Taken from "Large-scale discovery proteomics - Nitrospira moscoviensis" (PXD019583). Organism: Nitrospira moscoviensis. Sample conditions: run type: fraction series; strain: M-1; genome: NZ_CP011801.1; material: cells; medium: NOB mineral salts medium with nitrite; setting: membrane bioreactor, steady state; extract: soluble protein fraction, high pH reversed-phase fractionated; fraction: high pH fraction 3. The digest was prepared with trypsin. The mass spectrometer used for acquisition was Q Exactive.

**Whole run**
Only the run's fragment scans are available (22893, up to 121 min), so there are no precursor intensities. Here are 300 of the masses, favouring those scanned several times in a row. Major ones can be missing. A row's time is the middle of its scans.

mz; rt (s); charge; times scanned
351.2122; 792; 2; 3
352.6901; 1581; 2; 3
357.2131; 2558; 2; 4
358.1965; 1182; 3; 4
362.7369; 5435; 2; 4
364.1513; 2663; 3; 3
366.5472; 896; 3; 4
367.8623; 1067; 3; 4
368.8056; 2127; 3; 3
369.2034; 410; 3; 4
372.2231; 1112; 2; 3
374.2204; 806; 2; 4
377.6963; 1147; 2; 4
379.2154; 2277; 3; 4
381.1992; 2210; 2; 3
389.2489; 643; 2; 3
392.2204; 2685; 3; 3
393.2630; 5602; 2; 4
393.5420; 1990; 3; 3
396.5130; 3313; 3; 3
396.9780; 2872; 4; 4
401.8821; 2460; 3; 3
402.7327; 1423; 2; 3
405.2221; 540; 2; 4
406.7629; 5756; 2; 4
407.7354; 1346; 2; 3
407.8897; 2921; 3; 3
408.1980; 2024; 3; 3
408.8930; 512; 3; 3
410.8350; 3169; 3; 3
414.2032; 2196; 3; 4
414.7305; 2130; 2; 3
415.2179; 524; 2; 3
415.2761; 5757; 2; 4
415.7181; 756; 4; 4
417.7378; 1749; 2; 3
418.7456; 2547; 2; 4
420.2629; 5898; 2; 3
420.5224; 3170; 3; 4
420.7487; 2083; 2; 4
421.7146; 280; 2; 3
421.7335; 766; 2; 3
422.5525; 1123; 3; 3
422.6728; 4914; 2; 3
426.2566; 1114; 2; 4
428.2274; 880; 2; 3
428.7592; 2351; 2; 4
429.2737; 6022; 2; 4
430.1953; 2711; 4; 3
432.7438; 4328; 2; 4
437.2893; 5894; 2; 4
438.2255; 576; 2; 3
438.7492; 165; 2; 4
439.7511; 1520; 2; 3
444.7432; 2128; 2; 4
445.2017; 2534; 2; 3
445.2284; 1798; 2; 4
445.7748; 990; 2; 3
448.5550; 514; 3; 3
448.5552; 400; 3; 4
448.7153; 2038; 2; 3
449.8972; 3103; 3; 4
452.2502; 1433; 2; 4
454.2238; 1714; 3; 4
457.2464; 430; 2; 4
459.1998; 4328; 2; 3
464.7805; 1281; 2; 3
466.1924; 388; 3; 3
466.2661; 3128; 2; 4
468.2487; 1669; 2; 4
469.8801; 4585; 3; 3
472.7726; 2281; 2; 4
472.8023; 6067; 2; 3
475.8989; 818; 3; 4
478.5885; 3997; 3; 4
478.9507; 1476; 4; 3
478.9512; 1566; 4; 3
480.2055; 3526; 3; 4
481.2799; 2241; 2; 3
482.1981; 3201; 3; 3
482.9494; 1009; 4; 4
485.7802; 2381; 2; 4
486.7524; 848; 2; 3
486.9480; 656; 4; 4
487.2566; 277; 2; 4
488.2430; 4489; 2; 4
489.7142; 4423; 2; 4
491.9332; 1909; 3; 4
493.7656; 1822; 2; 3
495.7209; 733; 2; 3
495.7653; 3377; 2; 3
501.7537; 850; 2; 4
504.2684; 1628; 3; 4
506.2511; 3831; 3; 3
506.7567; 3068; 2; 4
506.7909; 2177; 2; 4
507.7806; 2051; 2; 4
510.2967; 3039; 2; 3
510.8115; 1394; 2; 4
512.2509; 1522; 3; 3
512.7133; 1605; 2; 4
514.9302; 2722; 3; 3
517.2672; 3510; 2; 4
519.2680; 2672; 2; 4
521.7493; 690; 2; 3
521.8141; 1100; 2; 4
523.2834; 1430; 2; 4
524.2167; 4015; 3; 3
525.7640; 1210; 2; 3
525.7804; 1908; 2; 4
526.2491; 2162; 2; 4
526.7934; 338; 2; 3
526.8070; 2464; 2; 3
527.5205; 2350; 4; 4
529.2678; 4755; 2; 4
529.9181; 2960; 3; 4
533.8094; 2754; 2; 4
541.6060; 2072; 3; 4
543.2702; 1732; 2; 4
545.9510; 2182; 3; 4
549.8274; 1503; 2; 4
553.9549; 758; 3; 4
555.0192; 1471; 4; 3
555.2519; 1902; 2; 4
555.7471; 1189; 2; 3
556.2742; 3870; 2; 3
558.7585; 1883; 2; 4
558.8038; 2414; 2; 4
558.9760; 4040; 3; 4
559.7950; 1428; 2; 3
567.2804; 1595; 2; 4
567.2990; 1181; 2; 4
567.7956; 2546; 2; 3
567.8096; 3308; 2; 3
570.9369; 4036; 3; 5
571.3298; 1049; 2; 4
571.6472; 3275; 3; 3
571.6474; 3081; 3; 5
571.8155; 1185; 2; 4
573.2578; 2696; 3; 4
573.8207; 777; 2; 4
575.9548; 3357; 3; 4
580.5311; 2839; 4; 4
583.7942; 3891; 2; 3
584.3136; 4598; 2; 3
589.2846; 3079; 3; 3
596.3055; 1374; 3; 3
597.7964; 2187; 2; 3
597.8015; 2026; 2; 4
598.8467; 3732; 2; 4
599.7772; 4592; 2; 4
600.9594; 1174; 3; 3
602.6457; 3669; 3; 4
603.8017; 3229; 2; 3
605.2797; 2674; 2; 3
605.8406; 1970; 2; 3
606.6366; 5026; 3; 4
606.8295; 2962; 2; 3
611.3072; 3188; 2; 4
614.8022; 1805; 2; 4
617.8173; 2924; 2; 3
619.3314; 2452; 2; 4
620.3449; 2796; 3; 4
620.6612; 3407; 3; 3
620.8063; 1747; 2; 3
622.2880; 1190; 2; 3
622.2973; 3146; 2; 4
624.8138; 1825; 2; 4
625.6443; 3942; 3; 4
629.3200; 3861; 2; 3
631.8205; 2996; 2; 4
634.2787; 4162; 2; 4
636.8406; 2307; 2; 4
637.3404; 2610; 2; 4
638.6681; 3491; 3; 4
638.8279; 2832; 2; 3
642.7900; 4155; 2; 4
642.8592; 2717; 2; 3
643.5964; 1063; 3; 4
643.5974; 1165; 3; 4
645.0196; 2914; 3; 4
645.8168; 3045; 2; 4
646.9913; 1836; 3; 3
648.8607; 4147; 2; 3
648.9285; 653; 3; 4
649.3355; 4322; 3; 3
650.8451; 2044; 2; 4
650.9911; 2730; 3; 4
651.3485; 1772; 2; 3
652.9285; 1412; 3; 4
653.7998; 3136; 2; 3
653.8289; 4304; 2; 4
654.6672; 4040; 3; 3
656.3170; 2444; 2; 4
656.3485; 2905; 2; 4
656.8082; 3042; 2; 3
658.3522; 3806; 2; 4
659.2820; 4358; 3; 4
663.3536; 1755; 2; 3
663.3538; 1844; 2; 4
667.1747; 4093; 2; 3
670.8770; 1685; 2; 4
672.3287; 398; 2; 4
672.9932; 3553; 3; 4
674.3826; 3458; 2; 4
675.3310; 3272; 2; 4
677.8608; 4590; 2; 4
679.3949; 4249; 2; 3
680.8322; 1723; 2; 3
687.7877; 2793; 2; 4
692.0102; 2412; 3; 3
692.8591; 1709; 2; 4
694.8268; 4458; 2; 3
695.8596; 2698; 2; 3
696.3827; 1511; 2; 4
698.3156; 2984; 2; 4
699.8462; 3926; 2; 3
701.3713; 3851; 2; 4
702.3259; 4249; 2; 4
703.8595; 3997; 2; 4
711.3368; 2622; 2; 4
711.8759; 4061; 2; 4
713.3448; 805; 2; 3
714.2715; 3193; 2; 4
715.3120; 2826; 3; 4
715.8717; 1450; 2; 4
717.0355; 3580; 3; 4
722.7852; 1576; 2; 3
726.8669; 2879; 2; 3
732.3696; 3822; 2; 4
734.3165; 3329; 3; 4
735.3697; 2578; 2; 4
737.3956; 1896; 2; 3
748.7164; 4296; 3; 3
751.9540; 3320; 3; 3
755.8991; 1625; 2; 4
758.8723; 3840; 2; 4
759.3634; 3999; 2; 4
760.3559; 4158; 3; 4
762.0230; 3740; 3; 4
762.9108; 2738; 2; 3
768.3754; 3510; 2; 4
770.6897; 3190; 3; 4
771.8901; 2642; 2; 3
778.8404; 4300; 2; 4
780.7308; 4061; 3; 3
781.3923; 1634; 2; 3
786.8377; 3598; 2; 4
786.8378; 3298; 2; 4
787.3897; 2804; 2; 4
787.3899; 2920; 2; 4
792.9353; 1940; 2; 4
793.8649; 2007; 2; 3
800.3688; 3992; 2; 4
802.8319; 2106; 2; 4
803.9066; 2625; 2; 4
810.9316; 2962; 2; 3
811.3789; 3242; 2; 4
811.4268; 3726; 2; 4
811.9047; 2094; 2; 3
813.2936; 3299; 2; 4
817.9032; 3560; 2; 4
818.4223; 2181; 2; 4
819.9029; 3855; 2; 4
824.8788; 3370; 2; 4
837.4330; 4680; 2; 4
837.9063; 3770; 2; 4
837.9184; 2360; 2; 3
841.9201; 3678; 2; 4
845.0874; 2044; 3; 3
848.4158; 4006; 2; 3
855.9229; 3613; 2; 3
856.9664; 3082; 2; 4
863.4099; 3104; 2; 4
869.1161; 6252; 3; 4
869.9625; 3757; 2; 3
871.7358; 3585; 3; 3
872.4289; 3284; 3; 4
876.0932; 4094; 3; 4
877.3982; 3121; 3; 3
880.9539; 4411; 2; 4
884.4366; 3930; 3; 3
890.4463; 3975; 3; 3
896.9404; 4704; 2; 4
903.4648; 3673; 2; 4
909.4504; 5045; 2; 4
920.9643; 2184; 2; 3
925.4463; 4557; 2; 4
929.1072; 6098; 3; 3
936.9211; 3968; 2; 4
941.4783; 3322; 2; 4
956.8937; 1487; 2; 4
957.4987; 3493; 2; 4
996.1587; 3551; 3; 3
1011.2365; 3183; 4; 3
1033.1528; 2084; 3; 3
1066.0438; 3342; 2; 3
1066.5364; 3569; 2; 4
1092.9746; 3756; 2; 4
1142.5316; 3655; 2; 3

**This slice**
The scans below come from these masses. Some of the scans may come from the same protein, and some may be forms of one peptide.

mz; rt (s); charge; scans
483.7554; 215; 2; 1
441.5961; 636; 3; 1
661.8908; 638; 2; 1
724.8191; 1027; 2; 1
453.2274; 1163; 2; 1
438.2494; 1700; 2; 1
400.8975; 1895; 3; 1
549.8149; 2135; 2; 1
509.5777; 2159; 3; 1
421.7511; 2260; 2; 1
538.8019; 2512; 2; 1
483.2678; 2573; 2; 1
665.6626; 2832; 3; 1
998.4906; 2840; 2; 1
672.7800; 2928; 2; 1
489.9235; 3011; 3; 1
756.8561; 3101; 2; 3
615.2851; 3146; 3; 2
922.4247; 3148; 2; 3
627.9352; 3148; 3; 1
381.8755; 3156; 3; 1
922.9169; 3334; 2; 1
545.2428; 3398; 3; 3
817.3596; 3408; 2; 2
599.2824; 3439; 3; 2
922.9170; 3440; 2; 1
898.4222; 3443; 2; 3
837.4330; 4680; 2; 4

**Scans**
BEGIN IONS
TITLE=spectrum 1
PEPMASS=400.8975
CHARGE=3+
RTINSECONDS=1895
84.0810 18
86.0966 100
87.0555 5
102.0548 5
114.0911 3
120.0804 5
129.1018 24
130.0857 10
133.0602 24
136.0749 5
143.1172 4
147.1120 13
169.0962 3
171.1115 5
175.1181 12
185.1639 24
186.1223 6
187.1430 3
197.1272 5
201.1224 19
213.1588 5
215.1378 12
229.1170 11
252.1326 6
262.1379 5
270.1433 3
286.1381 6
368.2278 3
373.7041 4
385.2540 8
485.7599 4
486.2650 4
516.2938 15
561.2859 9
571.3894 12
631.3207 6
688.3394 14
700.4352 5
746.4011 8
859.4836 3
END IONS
Putative peptide: LVELGKGELDK - almost certain, 99%
Source protein: Putative 3-hydroxyisobutyrate dehydrogenase (NITMOv2_2331, A0A0K2GCR0)
Peaks accounted for: 84.0810 [imm. K-NH3] | 86.0966 [imm. L/I] | 102.0548 [imm. E] | 129.1018 [y1-H2O] | 130.0857 [y1-NH3] | 143.1172 [int LG-CO] | 147.1120 [y1] | 171.1115 [int LG] | 185.1639 [a2] | 186.1223 [int GK] | 201.1224 [int VE-CO] | 213.1588 [b2] | 229.1170 [int VE] | 262.1379 [y2] | 373.7041 [y7^2] | 485.7599 [y9-H2O^2] | 486.2650 [y9-H2O^2 isotope] | 561.2859 [y5] | 746.4011 [y7] | 859.4836 [y8]

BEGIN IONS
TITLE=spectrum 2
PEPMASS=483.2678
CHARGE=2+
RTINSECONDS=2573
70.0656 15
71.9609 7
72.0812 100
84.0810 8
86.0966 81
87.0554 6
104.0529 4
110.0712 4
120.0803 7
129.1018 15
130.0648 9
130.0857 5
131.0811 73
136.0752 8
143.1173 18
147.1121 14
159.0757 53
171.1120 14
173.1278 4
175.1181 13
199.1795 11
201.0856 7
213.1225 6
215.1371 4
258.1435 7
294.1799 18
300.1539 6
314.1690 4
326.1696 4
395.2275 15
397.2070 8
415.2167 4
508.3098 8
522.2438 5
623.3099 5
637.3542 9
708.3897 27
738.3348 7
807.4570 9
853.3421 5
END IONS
Putative peptide: SAVAELTFK - almost certain, 99%
Source protein: Putative 3-hydroxyisobutyrate dehydrogenase (NITMOv2_2331, A0A0K2GCR0)
Peaks accounted for: 72.0812 [imm. V] | 84.0810 [imm. K-NH3] | 86.0966 [imm. L/I] | 120.0803 [imm. F] | 129.1018 [y1-H2O] | 130.0857 [y1-NH3] | 131.0811 [a2] | 143.1173 [int AV-CO] | 147.1121 [y1] | 159.0757 [b2] | 171.1120 [int AV] | 201.0856 [int AE] | 215.1371 [int LT] | 258.1435 [b3] | 294.1799 [y2] | 300.1539 [int VAE] | 314.1690 [int AEL] | 395.2275 [y3] | 415.2167 [int AELT] | 508.3098 [y4] | 637.3542 [y5] | 708.3897 [y6] | 807.4570 [y7]

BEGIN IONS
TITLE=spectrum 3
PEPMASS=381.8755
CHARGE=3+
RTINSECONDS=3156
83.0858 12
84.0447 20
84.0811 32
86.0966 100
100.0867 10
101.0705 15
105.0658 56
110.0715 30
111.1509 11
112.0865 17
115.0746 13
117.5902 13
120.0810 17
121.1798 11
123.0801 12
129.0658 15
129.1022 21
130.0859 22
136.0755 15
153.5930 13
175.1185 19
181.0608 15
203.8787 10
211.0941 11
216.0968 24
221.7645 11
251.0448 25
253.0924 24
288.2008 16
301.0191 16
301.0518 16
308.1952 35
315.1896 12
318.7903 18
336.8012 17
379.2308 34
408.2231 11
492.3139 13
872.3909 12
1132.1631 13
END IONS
Putative peptide: KKYSGEYLR - less likely, 30%
Source protein: Uncharacterized protein (NITMOv2_3798, A0A0K2GGU5), if the peptide is right
Peaks accounted for: 84.0447 [imm. E-H2O] | 84.0811 [imm. K-NH3] | 86.0966 [imm. L/I] | 112.0865 [imm. R-NH3] | 129.1022 [b2^2] | 136.0755 [imm. Y] | 175.1185 [y1] | 288.2008 [y2]

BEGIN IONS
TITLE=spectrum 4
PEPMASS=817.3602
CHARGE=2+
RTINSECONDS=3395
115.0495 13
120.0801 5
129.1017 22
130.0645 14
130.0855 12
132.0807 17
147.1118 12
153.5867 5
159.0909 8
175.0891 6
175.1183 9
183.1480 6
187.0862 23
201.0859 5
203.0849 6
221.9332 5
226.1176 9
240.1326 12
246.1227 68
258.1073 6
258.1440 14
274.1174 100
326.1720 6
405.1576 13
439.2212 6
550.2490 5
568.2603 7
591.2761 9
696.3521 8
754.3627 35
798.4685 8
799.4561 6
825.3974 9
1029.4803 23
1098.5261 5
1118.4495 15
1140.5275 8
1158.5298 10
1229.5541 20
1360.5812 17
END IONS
Putative peptide: SWMAEGFEKEYEK - almost certain, 99%
Source protein: Putative Monoheme cytochrome c (NITMOv2_0733, A0A0K2G8I5)
Peaks accounted for: 120.0801 [imm. F] | 129.1017 [y1-H2O] | 130.0855 [y1-NH3] | 147.1118 [y1] | 159.0909 [imm. W] | 175.0891 [int MA-CO] | 201.0859 [int AE] | 203.0849 [int MA] | 246.1227 [a2] | 258.1073 [int AEG] | 258.1440 [y2-H2O] | 274.1174 [b2] | 405.1576 [b3] | 439.2212 [y3] | 550.2490 [y4-H2O] | 568.2603 [y4] | 696.3521 [y5] | 825.3974 [y6] | 1029.4803 [y8] | 1140.5275 [y9-H2O] | 1158.5298 [y9] | 1229.5541 [y10]

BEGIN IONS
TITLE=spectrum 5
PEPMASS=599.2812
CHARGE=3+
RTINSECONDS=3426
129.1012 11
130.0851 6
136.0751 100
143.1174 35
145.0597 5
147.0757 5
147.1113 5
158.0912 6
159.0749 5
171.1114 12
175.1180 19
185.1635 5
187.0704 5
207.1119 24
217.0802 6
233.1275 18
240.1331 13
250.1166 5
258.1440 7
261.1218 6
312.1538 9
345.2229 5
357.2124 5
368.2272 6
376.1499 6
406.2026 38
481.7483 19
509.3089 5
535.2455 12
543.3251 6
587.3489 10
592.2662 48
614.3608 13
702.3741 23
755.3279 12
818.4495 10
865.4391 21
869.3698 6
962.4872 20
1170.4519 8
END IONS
Putative peptide: GIGSIVVGDENYGEGSSR - highly likely, 85%
Source protein: Aconitate hydratase A (acnA, A0A0K2G845)
Peaks accounted for: 136.0751 [imm. Y] | 143.1174 [a2] | 145.0597 [int GS] | 158.0912 [y1-NH3] | 159.0749 [int GE-CO] | 171.1114 [b2] | 175.1180 [y1] | 187.0704 [int GE] | 240.1331 [int IGS-H2O] | 258.1440 [int IGS] | 357.2124 [int GSIV] | 406.2026 [y4] | 509.3089 [b6-H2O] | 535.2455 [y5] | 592.2662 [y6] | 755.3279 [y7] | 869.3698 [y8] | 1170.4519 [y11]

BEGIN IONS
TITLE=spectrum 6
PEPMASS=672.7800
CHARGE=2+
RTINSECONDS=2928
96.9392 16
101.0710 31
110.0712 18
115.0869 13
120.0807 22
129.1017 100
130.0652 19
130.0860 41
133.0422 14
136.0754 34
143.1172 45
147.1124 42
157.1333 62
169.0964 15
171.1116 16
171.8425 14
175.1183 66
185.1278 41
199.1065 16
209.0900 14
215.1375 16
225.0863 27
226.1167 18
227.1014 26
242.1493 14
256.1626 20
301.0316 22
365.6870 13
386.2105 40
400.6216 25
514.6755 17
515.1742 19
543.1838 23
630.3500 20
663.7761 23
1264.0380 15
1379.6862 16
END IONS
Putative peptide: no peptide assigned

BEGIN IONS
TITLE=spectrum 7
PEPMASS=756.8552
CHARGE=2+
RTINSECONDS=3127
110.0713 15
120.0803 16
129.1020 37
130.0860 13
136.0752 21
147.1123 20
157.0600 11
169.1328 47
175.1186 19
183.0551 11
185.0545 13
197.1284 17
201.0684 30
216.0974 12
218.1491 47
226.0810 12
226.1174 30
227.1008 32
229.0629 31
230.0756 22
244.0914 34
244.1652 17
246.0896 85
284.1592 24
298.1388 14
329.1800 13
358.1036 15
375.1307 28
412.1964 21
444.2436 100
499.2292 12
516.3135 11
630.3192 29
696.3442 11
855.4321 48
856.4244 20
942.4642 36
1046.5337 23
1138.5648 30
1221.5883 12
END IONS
Putative peptide: MNEPVSPQWPEAK - almost certain, 99%
Source protein: Uncharacterized protein (NITMOv2_1321, A0A0K2GA47)
Peaks accounted for: 129.1020 [y1-H2O] | 130.0860 [y1-NH3] | 147.1123 [y1] | 169.1328 [int PV-CO] | 197.1284 [int PV] | 216.0974 [int NE-CO] | 218.1491 [y2] | 226.0810 [int NE-H2O] | 226.1174 [int PQ] | 227.1008 [int EP] | 229.0629 [b2-NH3] | 244.0914 [int NE] | 246.0896 [b2] | 284.1592 [int PVS] | 298.1388 [int PEA] | 329.1800 [y3-H2O] | 358.1036 [b3-NH3] | 375.1307 [b3] | 412.1964 [int PQW] | 444.2436 [y4] | 499.2292 [int SPQW] | 630.3192 [y5] | 855.4321 [y7] | 942.4642 [y8]

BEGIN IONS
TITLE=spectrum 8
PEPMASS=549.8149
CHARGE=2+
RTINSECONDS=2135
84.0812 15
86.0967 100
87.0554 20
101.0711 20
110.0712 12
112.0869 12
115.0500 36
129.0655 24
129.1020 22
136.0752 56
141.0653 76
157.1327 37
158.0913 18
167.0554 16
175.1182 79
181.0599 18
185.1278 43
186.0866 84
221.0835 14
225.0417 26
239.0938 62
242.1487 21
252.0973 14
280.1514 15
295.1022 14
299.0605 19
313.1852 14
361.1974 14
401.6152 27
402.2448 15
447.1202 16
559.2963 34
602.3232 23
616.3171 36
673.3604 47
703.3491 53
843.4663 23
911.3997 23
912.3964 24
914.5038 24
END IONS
Putative peptide: LAAGLAAEGVAR - almost certain, 99%
Source protein: AMP-dependent synthetase and ligase (NITMOv2_2743, A0A0K2GDX8)
Peaks accounted for: 86.0967 [imm. L/I] | 112.0869 [imm. R-NH3] | 157.1327 [a2] | 158.0913 [y1-NH3] | 175.1182 [y1] | 185.1278 [b2] | 242.1487 [int AGL] | 313.1852 [b4] | 402.2448 [y4] | 602.3232 [y6] | 673.3604 [y7] | 843.4663 [y9] | 914.5038 [y10]

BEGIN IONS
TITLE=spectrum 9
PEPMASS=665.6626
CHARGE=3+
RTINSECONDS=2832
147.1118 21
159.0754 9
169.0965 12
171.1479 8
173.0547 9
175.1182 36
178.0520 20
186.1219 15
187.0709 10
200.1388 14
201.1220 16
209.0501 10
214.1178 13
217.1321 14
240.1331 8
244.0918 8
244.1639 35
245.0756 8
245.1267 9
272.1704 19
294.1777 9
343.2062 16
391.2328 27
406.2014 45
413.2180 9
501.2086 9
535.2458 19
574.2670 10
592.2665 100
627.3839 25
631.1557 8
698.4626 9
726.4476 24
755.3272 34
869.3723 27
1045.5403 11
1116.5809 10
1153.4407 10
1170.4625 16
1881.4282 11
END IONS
Relative to scan 5, the neutral mass is about 199.14 Da heavier. The peaks in common include that scan's y1, y4, y5, y6, y7, y8 and y11.
Putative peptide: AKGIGSIVVGDENYGEGSSR - almost certain, 99%
Source protein: Aconitate hydratase A (acnA, A0A0K2G845)
Peaks accounted for: 159.0754 [int GE-CO] | 173.0547 [int GD] | 175.1182 [y1] | 186.1219 [int KG] | 187.0709 [int GE] | 200.1388 [b2] | 201.1220 [int SI] | 240.1331 [b3-NH3] | 244.0918 [int EN] | 245.0756 [int DE] | 245.1267 [y2-NH3] | 406.2014 [y4] | 535.2458 [y5] | 592.2665 [y6] | 627.3839 [b7] | 726.4476 [b8] | 755.3272 [y7] | 869.3723 [y8] | 1153.4407 [y11-NH3] | 1170.4625 [y11]

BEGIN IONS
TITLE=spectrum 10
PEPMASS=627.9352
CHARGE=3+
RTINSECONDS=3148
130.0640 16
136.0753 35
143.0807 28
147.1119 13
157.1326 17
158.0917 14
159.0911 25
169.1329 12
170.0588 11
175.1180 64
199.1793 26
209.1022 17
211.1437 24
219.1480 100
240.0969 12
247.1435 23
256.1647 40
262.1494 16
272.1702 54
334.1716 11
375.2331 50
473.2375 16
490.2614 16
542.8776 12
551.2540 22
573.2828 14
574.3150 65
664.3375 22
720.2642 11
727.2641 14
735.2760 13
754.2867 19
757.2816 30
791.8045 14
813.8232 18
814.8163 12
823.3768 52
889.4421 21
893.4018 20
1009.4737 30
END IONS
Putative peptide: AALIGSC[Carbamidomethyl]TNSSYEDISR and a calcium ion in place of two protons (+37.947 Da), position not fixed by the fragments - about even, 40%
Source protein: Aconitate hydratase A (acnA, A0A0K2G845), if the peptide is right
Peaks accounted for: 136.0753 [imm. Y] | 143.0807 [b2] | 158.0917 [y1-NH3] | 175.1180 [y1] | 256.1647 [b3] | 262.1494 [y2] | 375.2331 [y3] | 473.2375 [y4-NH3] | 490.2614 [y4] | 542.8776 [y14^3] | 757.2816 [y13^2] | 813.8232 [y14^2]

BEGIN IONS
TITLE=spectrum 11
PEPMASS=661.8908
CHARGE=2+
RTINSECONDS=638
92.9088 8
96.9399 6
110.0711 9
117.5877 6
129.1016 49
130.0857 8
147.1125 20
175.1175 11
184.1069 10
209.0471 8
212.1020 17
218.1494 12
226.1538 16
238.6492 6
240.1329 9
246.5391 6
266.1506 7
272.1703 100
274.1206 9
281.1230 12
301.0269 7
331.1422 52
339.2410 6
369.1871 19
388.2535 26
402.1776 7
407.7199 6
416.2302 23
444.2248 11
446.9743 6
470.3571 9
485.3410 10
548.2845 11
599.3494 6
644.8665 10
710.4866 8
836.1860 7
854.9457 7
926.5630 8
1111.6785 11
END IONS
Putative peptide: NPSVNTPKPIKK - highly likely, 90%
Source protein: Putative Monoheme cytochrome c (NITMOv2_0733, A0A0K2G8I5)
Peaks accounted for: 129.1016 [y1-H2O] | 130.0857 [y1-NH3] | 147.1125 [y1] | 184.1069 [a2] | 212.1020 [b2] | 281.1230 [b3-H2O] | 485.3410 [y4] | 710.4866 [y6] | 1111.6785 [y10]

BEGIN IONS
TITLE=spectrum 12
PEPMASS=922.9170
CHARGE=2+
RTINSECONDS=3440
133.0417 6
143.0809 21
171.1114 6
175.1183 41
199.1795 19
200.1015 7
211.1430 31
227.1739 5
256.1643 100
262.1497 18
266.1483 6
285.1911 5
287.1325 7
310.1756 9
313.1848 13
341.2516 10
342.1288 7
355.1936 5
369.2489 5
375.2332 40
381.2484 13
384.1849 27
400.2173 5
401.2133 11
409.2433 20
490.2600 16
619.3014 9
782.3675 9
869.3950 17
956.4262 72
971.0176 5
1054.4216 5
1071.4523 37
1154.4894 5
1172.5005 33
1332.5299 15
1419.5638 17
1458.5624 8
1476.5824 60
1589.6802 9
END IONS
Putative peptide: AALIGSC[Carbamidomethyl]TN[Deamidated]SSYEDISR - almost certain, 99%
Source protein: Aconitate hydratase A (acnA, A0A0K2G845)
Peaks accounted for: 133.0417 [imm. C(cam)] | 143.0809 [b2] | 171.1114 [int IG] | 175.1183 [y1] | 199.1795 [int LI-CO] | 227.1739 [int LI] | 256.1643 [b3] | 262.1497 [y2] | 341.2516 [a4] | 369.2489 [b4] | 375.2332 [y3] | 490.2600 [y4] | 619.3014 [y5] | 782.3675 [y6] | 869.3950 [y7] | 956.4262 [y8] | 1054.4216 [y9-NH3] | 1071.4523 [y9] | 1154.4894 [y10-H2O] | 1172.5005 [y10] | 1332.5299 [y11] | 1419.5638 [y12] | 1458.5624 [y13-H2O] | 1476.5824 [y13] | 1589.6802 [y14]

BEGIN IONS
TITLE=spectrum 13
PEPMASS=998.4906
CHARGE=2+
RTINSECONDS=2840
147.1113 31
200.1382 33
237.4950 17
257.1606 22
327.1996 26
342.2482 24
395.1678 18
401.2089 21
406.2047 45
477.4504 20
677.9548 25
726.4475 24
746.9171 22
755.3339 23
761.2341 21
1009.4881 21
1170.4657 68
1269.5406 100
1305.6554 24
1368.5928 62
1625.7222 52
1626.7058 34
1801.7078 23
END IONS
Putative peptide: AKGIGSIVVGDENYGEGSSR picked at isotope +1 - highly likely, 90%
Source protein: Aconitate hydratase A (acnA, A0A0K2G845)
Peaks accounted for: 200.1382 [b2] | 257.1606 [b3] | 406.2047 [y4] | 726.4475 [b8] | 755.3339 [y7] | 1170.4657 [y11] | 1269.5406 [y12] | 1368.5928 [y13] | 1625.7222 [y16]

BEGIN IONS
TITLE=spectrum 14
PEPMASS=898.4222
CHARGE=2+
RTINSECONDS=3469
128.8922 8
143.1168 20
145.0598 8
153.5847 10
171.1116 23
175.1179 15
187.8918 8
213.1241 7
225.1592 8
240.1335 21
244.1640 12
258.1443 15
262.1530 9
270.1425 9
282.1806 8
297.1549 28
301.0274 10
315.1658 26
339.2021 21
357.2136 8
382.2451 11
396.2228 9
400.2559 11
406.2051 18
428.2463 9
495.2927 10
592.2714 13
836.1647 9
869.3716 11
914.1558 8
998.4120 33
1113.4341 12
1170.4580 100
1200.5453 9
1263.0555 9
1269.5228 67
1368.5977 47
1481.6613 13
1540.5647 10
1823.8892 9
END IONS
The same neutral mass as scan 5, in a different charge state. The peaks in common include that scan's b2, y1, y4, y6, y8 and y11.
Putative peptide: GIGSIVVGDENYGEGSSR - highly likely, 95%
Source protein: Aconitate hydratase A (acnA, A0A0K2G845)
Peaks accounted for: 143.1168 [a2] | 145.0598 [int GS] | 171.1116 [b2] | 175.1179 [y1] | 240.1335 [int IGS-H2O] | 258.1443 [int IGS] | 262.1530 [y2] | 297.1549 [b4-H2O] | 315.1658 [b4] | 357.2136 [int GSIV] | 400.2559 [a5] | 406.2051 [y4] | 428.2463 [b5] | 592.2714 [y6] | 869.3716 [y8] | 998.4120 [y9] | 1113.4341 [y10] | 1170.4580 [y11] | 1269.5228 [y12] | 1368.5977 [y13] | 1481.6613 [y14]

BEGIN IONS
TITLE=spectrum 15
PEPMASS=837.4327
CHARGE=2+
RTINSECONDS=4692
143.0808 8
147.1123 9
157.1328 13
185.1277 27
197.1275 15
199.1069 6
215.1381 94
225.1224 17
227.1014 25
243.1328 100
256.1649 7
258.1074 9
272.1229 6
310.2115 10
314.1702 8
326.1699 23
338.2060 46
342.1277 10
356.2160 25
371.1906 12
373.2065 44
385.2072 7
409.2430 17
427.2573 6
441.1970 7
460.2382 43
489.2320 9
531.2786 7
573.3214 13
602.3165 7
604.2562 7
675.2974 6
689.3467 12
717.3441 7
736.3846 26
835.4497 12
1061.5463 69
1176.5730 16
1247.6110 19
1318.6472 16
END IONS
Putative peptide: ELLAADPEVYLSPEK - almost certain, 99%
Source protein: Aconitate hydratase A (acnA, A0A0K2G845)
Peaks accounted for: 143.0808 [int AA] | 147.1123 [y1] | 157.1328 [int LA-CO] | 185.1277 [int LA] | 199.1069 [int PE-CO] | 215.1381 [a2] | 225.1224 [b2-H2O] | 227.1014 [int PE] | 243.1328 [b2] | 256.1649 [int LAA] | 258.1074 [int AAD] | 326.1699 [int PEV] | 338.2060 [b3-H2O] | 342.1277 [int DPE] | 356.2160 [b3] | 371.1906 [int LAAD] | 373.2065 [y3] | 409.2430 [b4-H2O] | 427.2573 [b4] | 441.1970 [int DPEV] | 460.2382 [y4] | 489.2320 [int PEVY] | 531.2786 [y9^2] | 573.3214 [y5] | 602.3165 [int PEVYL] | 689.3467 [int PEVYLS] | 736.3846 [y6] | 835.4497 [y7] | 1061.5463 [y9] | 1176.5730 [y10] | 1247.6110 [y11] | 1318.6472 [y12]

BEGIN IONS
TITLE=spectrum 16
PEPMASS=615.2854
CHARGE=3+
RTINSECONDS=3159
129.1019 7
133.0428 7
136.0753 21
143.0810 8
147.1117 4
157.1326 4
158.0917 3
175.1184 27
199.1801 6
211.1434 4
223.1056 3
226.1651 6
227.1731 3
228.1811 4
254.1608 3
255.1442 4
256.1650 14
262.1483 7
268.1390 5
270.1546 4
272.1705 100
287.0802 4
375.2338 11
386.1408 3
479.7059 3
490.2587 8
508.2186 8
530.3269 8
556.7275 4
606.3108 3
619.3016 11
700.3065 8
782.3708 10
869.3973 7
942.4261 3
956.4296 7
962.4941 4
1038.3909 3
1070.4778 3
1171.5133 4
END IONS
Against scan 12, this peptide measures about 0.99 Da lighter. Shared peaks include scan 12's y1, y2, y3, y4, y5, y6, y7 and y8. Moved by the same mass: that scan's y9 to 1070.4778, y10 to 1171.5133.
Putative peptide: AALIGSC[Carbamidomethyl]TNSSYEDISR - almost certain, 99%
Source protein: Aconitate hydratase A (acnA, A0A0K2G845)
Peaks accounted for: 133.0428 [imm. C(cam)] | 136.0753 [imm. Y] | 143.0810 [b2] | 158.0917 [y1-NH3] | 175.1184 [y1] | 256.1650 [b3] | 262.1483 [y2] | 375.2338 [y3] | 490.2587 [y4] | 619.3016 [y5] | 782.3708 [y6] | 869.3973 [y7] | 956.4296 [y8] | 1070.4778 [y9] | 1171.5133 [y10]

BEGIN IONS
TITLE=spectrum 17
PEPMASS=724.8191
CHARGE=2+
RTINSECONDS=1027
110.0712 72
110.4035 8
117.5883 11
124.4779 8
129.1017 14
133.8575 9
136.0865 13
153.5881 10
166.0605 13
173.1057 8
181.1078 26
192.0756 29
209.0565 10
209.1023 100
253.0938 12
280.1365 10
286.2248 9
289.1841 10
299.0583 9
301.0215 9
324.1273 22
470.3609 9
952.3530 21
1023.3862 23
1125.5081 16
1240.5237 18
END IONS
Putative peptide: AHDC[Carbamidomethyl]YFSAAHAAK - highly likely, 90%
Source protein: Putative 3-hydroxyisobutyrate dehydrogenase (NITMOv2_2331, A0A0K2GCR0)
Peaks accounted for: 110.0712 [imm. H] | 129.1017 [y1-H2O] | 181.1078 [a2] | 209.1023 [b2] | 280.1365 [int AAH] | 289.1841 [y3] | 324.1273 [b3] | 952.3530 [b8] | 1023.3862 [b9] | 1125.5081 [y10] | 1240.5237 [y11]

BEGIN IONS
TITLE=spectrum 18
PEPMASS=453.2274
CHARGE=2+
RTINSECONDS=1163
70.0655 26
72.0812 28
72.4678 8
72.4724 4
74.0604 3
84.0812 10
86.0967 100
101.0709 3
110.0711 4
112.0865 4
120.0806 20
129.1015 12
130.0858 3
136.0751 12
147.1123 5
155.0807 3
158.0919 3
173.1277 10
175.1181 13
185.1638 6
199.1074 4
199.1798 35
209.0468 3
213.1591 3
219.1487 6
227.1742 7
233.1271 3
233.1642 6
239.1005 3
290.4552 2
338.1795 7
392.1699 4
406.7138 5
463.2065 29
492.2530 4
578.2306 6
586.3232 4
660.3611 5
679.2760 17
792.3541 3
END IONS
Putative peptide: LLTDAGC[Carbamidomethyl]R - almost certain, 99%
Source protein: Oxygen sensor histidine kinase NreB (NITMOv2_2759, A0A0K2GE79)
Peaks accounted for: 74.0604 [imm. T] | 86.0967 [imm. L/I] | 112.0865 [imm. R-NH3] | 158.0919 [y1-NH3] | 175.1181 [y1] | 199.1798 [a2] | 227.1742 [b2] | 392.1699 [y3] | 463.2065 [y4] | 578.2306 [y5] | 679.2760 [y6] | 792.3541 [y7]

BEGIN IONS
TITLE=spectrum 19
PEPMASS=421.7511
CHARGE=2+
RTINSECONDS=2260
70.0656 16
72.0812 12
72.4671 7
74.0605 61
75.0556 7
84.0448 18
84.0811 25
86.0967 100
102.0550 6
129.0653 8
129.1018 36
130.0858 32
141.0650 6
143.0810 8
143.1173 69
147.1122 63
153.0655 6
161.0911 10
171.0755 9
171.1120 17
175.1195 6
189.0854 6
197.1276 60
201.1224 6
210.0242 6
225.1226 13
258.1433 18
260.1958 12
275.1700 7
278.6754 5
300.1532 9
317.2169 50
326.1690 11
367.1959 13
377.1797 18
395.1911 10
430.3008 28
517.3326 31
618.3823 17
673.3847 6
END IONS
Putative peptide: EKILDPK - more likely than not, 65%
Source protein: Putative Monoheme cytochrome c (NITMOv2_0733, A0A0K2G8I5), if the peptide is right
Peaks accounted for: 70.0656 [imm. P] | 84.0448 [imm. E-H2O] | 84.0811 [imm. K-NH3] | 86.0967 [imm. L/I] | 102.0550 [a1] | 129.1018 [y1-H2O] | 130.0858 [y1-NH3] | 147.1122 [y1] | 258.1433 [b2] | 326.1690 [int LDP]

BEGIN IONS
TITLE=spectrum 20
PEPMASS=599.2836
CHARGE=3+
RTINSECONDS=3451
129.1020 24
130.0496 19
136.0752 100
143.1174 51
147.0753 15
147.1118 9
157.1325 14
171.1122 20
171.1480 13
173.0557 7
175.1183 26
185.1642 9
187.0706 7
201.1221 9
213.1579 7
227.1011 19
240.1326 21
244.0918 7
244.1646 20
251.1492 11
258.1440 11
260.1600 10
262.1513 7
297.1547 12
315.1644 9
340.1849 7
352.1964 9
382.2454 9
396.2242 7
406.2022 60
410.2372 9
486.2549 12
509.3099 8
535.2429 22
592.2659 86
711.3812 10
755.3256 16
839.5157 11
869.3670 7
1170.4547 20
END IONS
The same neutral mass as scan 14, at another charge and at about the same time. Recurring here: that scan's b2, b4, y1, y2, y4, y6, y8 and y11.
Putative peptide: GIGSIVVGDENYGEGSSR - almost certain, 99%
Source protein: Aconitate hydratase A (acnA, A0A0K2G845)
Peaks accounted for: 136.0752 [imm. Y] | 143.1174 [a2] | 171.1122 [b2] | 173.0557 [int GD] | 175.1183 [y1] | 185.1642 [int IV-CO] | 187.0706 [int GE] | 201.1221 [int SI] | 213.1579 [int IV] | 240.1326 [int IGS-H2O] | 244.0918 [int EN] | 258.1440 [int IGS] | 262.1513 [y2] | 297.1547 [b4-H2O] | 315.1644 [b4] | 406.2022 [y4] | 410.2372 [b5-H2O] | 509.3099 [b6-H2O] | 535.2429 [y5] | 592.2659 [y6] | 755.3256 [y7] | 869.3670 [y8] | 1170.4547 [y11]

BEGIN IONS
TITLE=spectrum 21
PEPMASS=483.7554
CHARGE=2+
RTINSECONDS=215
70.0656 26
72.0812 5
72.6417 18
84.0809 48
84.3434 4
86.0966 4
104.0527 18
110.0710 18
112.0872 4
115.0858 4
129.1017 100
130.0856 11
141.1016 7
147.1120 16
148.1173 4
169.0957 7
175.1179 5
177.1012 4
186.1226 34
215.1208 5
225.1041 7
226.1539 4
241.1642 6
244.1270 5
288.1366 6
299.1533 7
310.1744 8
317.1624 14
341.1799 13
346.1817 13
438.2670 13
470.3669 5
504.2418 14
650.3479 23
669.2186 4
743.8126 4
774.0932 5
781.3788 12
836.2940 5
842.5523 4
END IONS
Putative peptide: GKMPDKYK - almost certain, 99%
Source protein: Putative Monoheme cytochrome c (NITMOv2_0733, A0A0K2G8I5)
Peaks accounted for: 70.0656 [imm. P] | 84.0809 [imm. K-NH3] | 104.0527 [imm. M] | 129.1017 [y1-H2O] | 130.0856 [y1-NH3] | 147.1120 [y1] | 148.1173 [y1 isotope] | 169.0957 [b2-NH3] | 186.1226 [b2] | 299.1533 [b3-H2O] | 310.1744 [y2] | 317.1624 [b3] | 341.1799 [int PDK] | 438.2670 [y3] | 504.2418 [int PDKY] | 650.3479 [y5]

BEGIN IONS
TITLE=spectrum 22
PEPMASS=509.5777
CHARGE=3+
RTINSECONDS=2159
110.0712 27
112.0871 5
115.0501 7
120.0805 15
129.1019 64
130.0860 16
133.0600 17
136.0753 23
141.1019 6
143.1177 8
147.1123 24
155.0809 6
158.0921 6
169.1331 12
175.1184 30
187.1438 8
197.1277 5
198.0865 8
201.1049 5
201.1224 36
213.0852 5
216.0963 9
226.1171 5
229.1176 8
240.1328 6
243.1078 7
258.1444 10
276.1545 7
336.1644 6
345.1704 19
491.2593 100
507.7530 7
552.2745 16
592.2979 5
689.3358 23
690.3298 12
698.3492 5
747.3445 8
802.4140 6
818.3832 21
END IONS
Putative peptide: MPDKYKDLMEEK - highly likely, 85%
Source protein: Putative Monoheme cytochrome c (NITMOv2_0733, A0A0K2G8I5)
Peaks accounted for: 129.1019 [y1-H2O] | 130.0860 [y1-NH3] | 136.0753 [imm. Y] | 147.1123 [y1] | 201.1049 [a2] | 258.1444 [y2-H2O] | 276.1545 [y2] | 592.2979 [y9^2] | 689.3358 [y11-H2O^2] | 698.3492 [y11^2]

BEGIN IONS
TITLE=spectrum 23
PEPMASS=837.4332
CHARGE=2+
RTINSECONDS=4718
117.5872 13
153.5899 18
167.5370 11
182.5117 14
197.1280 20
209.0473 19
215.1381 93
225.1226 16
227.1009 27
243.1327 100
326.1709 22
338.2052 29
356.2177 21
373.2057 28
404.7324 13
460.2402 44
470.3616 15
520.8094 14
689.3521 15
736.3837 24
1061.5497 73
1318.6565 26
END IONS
The same precursor as scan 15 and at about the same time. The peaks in common include scan 15's b2, b3, y3, y4, y6, y9 and y12.
Putative peptide: ELLAADPEVYLSPEK - highly likely, 90%
Source protein: Aconitate hydratase A (acnA, A0A0K2G845)
Peaks accounted for: 215.1381 [a2] | 225.1226 [b2-H2O] | 227.1009 [int PE] | 243.1327 [b2] | 326.1709 [int PEV] | 338.2052 [b3-H2O] | 356.2177 [b3] | 373.2057 [y3] | 460.2402 [y4] | 689.3521 [int PEVYLS] | 736.3837 [y6] | 1061.5497 [y9] | 1318.6565 [y12]

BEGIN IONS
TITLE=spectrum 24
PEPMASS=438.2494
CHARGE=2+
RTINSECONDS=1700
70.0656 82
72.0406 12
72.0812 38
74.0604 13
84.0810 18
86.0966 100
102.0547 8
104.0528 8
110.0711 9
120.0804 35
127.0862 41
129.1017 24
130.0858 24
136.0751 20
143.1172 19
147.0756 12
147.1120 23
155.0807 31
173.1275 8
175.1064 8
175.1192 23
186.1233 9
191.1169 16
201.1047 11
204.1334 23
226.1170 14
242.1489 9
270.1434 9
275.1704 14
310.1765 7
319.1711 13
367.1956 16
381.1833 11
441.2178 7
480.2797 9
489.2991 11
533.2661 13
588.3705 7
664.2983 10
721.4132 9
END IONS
Putative peptide: GPAAVLYGK - almost certain, 99%
Source protein: TonB-dependent receptor (NITMOv2_1614, A0A0K2GAR6)
Peaks accounted for: 70.0656 [imm. P] | 72.0812 [imm. V] | 84.0810 [imm. K-NH3] | 86.0966 [imm. L/I] | 127.0862 [a2] | 129.1017 [y1-H2O] | 130.0858 [y1-NH3] | 136.0751 [imm. Y] | 147.1120 [y1] | 155.0807 [b2] | 186.1233 [y2-H2O] | 204.1334 [y2] | 226.1170 [b3] | 242.1489 [int AAV] | 367.1956 [y3] | 480.2797 [y4] | 721.4132 [y7]

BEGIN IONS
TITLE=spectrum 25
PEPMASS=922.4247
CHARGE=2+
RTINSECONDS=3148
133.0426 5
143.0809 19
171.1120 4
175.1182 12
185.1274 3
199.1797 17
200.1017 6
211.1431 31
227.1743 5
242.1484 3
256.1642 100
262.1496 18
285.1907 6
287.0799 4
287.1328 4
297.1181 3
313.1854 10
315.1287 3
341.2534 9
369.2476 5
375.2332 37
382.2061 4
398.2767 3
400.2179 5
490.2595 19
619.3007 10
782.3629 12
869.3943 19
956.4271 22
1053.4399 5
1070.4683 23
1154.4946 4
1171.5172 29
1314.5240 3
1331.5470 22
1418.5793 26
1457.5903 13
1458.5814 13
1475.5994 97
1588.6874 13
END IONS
The same neutral mass as scan 16, at another charge and at about the same time. The peaks in common include scan 16's y3, y4, y5, y6, y7, y8, y9 and y10.
Putative peptide: AALIGSC[Carbamidomethyl]TNSSYEDISR - almost certain, 99%
Source protein: Aconitate hydratase A (acnA, A0A0K2G845)
Peaks accounted for: 133.0426 [imm. C(cam)] | 143.0809 [b2] | 171.1120 [int IG] | 175.1182 [y1] | 185.1274 [int AL] | 199.1797 [int LI-CO] | 227.1743 [int LI] | 256.1642 [b3] | 262.1496 [y2] | 341.2534 [a4] | 369.2476 [b4] | 375.2332 [y3] | 490.2595 [y4] | 619.3007 [y5] | 782.3629 [y6] | 869.3943 [y7] | 956.4271 [y8] | 1053.4399 [y9-NH3] | 1070.4683 [y9] | 1154.4946 [y10-NH3] | 1171.5172 [y10] | 1314.5240 [y11-NH3] | 1331.5470 [y11] | 1418.5793 [y12] | 1457.5903 [y13-H2O] | 1458.5814 [y13-NH3] | 1475.5994 [y13] | 1588.6874 [y14]

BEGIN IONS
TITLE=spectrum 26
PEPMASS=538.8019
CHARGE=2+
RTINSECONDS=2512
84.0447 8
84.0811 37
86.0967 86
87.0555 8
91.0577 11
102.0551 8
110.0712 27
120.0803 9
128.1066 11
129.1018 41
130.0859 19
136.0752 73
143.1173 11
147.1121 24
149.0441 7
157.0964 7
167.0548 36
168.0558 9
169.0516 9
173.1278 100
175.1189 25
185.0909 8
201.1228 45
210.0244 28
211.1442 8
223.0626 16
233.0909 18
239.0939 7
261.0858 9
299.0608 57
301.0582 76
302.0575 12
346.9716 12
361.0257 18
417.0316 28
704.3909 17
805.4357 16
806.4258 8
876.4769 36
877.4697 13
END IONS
Putative peptide: SLATSVETIR - highly likely, 90%
Source protein: TonB-dependent receptor (NITMOv2_1614, A0A0K2GAR6)
Peaks accounted for: 84.0447 [imm. E-H2O] | 86.0967 [imm. L/I] | 102.0551 [imm. E] | 173.1278 [a2] | 175.1189 [y1] | 201.1228 [b2] | 704.3909 [y6] | 805.4357 [y7] | 876.4769 [y8]

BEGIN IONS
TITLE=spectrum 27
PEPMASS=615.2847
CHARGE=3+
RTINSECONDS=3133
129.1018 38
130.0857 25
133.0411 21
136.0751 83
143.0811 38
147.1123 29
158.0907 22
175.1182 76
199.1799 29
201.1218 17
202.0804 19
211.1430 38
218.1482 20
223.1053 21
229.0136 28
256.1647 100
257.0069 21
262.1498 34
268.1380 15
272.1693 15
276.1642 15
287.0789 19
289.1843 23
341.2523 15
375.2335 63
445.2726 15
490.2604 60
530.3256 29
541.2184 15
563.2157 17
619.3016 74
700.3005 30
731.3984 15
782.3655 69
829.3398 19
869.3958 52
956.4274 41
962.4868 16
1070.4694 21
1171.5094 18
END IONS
Same precursor as scan 16 and at about the same time. Recurring here: scan 16's y3, y4, y5, y6, y7, y8, y9 and y10.
Putative peptide: AALIGSC[Carbamidomethyl]TNSSYEDISR - almost certain, 99%
Source protein: Aconitate hydratase A (acnA, A0A0K2G845)
Peaks accounted for: 133.0411 [imm. C(cam)] | 136.0751 [imm. Y] | 143.0811 [b2] | 158.0907 [y1-NH3] | 175.1182 [y1] | 201.1218 [int IS] | 202.0804 [int NS] | 256.1647 [b3] | 262.1498 [y2] | 375.2335 [y3] | 490.2604 [y4] | 619.3016 [y5] | 782.3655 [y6] | 869.3958 [y7] | 956.4274 [y8] | 1070.4694 [y9] | 1171.5094 [y10]

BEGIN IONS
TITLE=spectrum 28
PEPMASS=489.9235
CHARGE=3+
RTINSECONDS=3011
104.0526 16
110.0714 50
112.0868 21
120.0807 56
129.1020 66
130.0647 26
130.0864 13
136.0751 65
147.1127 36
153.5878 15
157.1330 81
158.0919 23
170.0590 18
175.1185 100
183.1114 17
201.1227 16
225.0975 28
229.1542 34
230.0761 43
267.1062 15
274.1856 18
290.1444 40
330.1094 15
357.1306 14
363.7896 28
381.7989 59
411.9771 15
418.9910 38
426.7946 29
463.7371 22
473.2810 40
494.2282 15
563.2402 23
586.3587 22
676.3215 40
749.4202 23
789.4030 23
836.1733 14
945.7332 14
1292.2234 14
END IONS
Putative peptide: ALLNEHLLSADDR picked at isotope +1 - almost certain, 99%
Source protein: AMP-dependent synthetase and ligase (NITMOv2_2743, A0A0K2GDX8)
Peaks accounted for: 110.0714 [imm. H] | 112.0868 [imm. R-NH3] | 157.1330 [a2] | 158.0919 [y1-NH3] | 175.1185 [y1] | 290.1444 [y2] | 463.7371 [y8^2] | 563.2402 [y5] | 676.3215 [y6] | 789.4030 [y7]

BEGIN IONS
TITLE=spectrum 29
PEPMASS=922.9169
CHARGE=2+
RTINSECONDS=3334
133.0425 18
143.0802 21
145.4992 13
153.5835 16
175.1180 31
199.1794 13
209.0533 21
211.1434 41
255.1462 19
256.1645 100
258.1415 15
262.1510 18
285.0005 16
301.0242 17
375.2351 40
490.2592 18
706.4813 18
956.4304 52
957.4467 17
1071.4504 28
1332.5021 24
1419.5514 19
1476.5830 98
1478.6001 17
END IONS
Same precursor as scan 12, but 2 min earlier. The peaks in common include scan 12's y1, y2, y3, y4, y8, y9, y12 and y13.
Putative peptide: AALIGSC[Carbamidomethyl]TN[Deamidated]SSYEDISR - almost certain, 99%
Source protein: Aconitate hydratase A (acnA, A0A0K2G845)
Peaks accounted for: 133.0425 [imm. C(cam)] | 143.0802 [b2] | 175.1180 [y1] | 256.1645 [b3] | 258.1415 [int IGS] | 262.1510 [y2] | 375.2351 [y3] | 490.2592 [y4] | 956.4304 [y8] | 1071.4504 [y9] | 1419.5514 [y12] | 1476.5830 [y13]

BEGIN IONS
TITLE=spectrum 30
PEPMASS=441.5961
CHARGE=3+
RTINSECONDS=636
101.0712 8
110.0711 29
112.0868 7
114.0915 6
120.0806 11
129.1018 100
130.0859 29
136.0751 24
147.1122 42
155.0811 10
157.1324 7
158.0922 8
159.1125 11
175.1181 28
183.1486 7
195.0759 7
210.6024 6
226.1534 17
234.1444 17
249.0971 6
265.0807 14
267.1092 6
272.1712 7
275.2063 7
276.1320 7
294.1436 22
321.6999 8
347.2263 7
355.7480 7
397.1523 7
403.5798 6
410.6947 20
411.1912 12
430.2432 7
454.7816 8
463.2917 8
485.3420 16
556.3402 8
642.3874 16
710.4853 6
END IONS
The same neutral mass as scan 11, at another charge and at about the same time. Shared peaks include that scan's y1, y4 and y6.
Putative peptide: NPSVNTPKPIKK - almost certain, 99%
Source protein: Putative Monoheme cytochrome c (NITMOv2_0733, A0A0K2G8I5)
Peaks accounted for: 129.1018 [y1-H2O] | 130.0859 [y1-NH3] | 147.1122 [y1] | 195.0759 [b2-NH3] | 275.2063 [y2] | 355.7480 [y6^2] | 403.5798 [y11^3] | 454.7816 [y8-NH3^2] | 463.2917 [y8^2] | 485.3420 [y4] | 556.3402 [y10^2] | 710.4853 [y6]

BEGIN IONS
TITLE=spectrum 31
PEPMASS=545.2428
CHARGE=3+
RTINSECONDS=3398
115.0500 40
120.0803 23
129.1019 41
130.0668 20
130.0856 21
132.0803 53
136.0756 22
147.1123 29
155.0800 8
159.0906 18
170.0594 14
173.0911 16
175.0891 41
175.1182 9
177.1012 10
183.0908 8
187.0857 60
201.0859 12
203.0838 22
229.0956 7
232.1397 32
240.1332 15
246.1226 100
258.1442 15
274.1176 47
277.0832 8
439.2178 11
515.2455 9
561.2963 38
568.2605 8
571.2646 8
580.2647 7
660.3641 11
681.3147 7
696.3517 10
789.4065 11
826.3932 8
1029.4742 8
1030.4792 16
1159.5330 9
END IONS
The same neutral mass as scan 4, in a different charge state and at about the same time. The peaks in common include scan 4's b2, y1, y3, y4 and y5.
Putative peptide: SWMAEGFEKEYEK - almost certain, 98%
Source protein: Putative Monoheme cytochrome c (NITMOv2_0733, A0A0K2G8I5)
Peaks accounted for: 120.0803 [imm. F] | 129.1019 [y1-H2O] | 130.0668 [y2-NH3^2] | 130.0856 [y1-NH3] | 136.0756 [imm. Y] | 147.1123 [y1] | 159.0906 [imm. W] | 173.0911 [int AE-CO] | 175.0891 [int MA-CO] | 201.0859 [int AE] | 203.0838 [int MA] | 246.1226 [a2] | 258.1442 [y2-H2O] | 274.1176 [b2] | 439.2178 [y3] | 515.2455 [y8^2] | 568.2605 [y4] | 696.3517 [y5]

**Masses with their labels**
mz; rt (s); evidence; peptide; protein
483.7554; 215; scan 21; GKMPDKYK; Putative Monoheme cytochrome c (A0A0K2G8I5)
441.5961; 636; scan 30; NPSVNTPKPIKK; Putative Monoheme cytochrome c (A0A0K2G8I5)
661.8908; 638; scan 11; NPSVNTPKPIKK; Putative Monoheme cytochrome c (A0A0K2G8I5)
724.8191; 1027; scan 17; AHDC[Carbamidomethyl]YFSAAHAAK; Putative 3-hydroxyisobutyrate dehydrogenase (A0A0K2GCR0)
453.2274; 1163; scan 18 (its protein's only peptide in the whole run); LLTDAGC[Carbamidomethyl]R; Oxygen sensor histidine kinase NreB (A0A0K2GE79) (rests on one peptide)
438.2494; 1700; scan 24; GPAAVLYGK; TonB-dependent receptor (A0A0K2GAR6)
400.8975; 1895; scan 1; LVELGKGELDK; Putative 3-hydroxyisobutyrate dehydrogenase (A0A0K2GCR0)
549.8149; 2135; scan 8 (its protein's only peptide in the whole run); LAAGLAAEGVAR; AMP-dependent synthetase and ligase (A0A0K2GDX8) (rests on one peptide)
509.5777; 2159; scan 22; MPDKYKDLMEEK; Putative Monoheme cytochrome c (A0A0K2G8I5)
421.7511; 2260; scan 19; EKILDPK (uncertain); Putative Monoheme cytochrome c (A0A0K2G8I5), if the peptide is right
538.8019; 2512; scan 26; SLATSVETIR; TonB-dependent receptor (A0A0K2GAR6)
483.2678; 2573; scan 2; SAVAELTFK; Putative 3-hydroxyisobutyrate dehydrogenase (A0A0K2GCR0)
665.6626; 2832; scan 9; AKGIGSIVVGDENYGEGSSR; acnA
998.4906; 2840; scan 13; AKGIGSIVVGDENYGEGSSR picked at isotope +1; acnA
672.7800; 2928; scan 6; not assigned; -
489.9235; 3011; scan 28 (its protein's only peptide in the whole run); ALLNEHLLSADDR picked at isotope +1; AMP-dependent synthetase and ligase (A0A0K2GDX8) (rests on one peptide)
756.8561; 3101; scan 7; MNEPVSPQWPEAK; Uncharacterized protein (A0A0K2GA47)
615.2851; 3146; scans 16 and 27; AALIGSC[Carbamidomethyl]TNSSYEDISR; acnA
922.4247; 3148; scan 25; AALIGSC[Carbamidomethyl]TNSSYEDISR; acnA
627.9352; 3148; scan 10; AALIGSC[Carbamidomethyl]TNSSYEDISR with a calcium ion in place of two protons (+37.947 Da); the site is not settled (only a guess); acnA, if the peptide is right
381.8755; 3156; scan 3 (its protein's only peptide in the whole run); KKYSGEYLR (only a guess); Uncharacterized protein (A0A0K2GGU5), if the peptide is right (rests on one peptide)
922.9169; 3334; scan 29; AALIGSC[Carbamidomethyl]TN[Deamidated]SSYEDISR; acnA
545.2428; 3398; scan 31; SWMAEGFEKEYEK; Putative Monoheme cytochrome c (A0A0K2G8I5)
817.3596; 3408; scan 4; SWMAEGFEKEYEK; Putative Monoheme cytochrome c (A0A0K2G8I5)
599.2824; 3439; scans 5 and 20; GIGSIVVGDENYGEGSSR; acnA
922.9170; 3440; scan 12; AALIGSC[Carbamidomethyl]TN[Deamidated]SSYEDISR; acnA
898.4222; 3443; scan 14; GIGSIVVGDENYGEGSSR; acnA
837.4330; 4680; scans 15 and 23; ELLAADPEVYLSPEK; acnA

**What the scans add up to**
- Scans 1, 2 and 17: 3 peptides of Putative 3-hydroxyisobutyrate dehydrogenase (NITMOv2_2331, A0A0K2GCR0). These scans cover residues 232-244 and 273-292 of its 296 residues.
- Scans 4, 11, 21, 22, 30 and 31: 4 peptides of Putative Monoheme cytochrome c (NITMOv2_0733, A0A0K2G8I5). These scans cover residues 216-242 and 256-267 of its 268 residues. Scan 19 may belong here too.
- Scans 5, 9, 12, 13, 14, 15, 16, 20, 23, 25, 27 and 29: 4 peptides of Aconitate hydratase A (acnA, A0A0K2G845). These scans cover residues 289-303, 350-366 and 624-643 of its 748 residues. Scan 10 may belong here too.
- Scans 8 and 28: 2 peptides of AMP-dependent synthetase and ligase (NITMOv2_2743, A0A0K2GDX8). These scans cover residues 49-60 and 194-206 of its 900 residues.
- Scans 24 and 26: 2 peptides of TonB-dependent receptor (NITMOv2_1614, A0A0K2GAR6). These scans cover residues 169-177 and 397-406 of its 715 residues.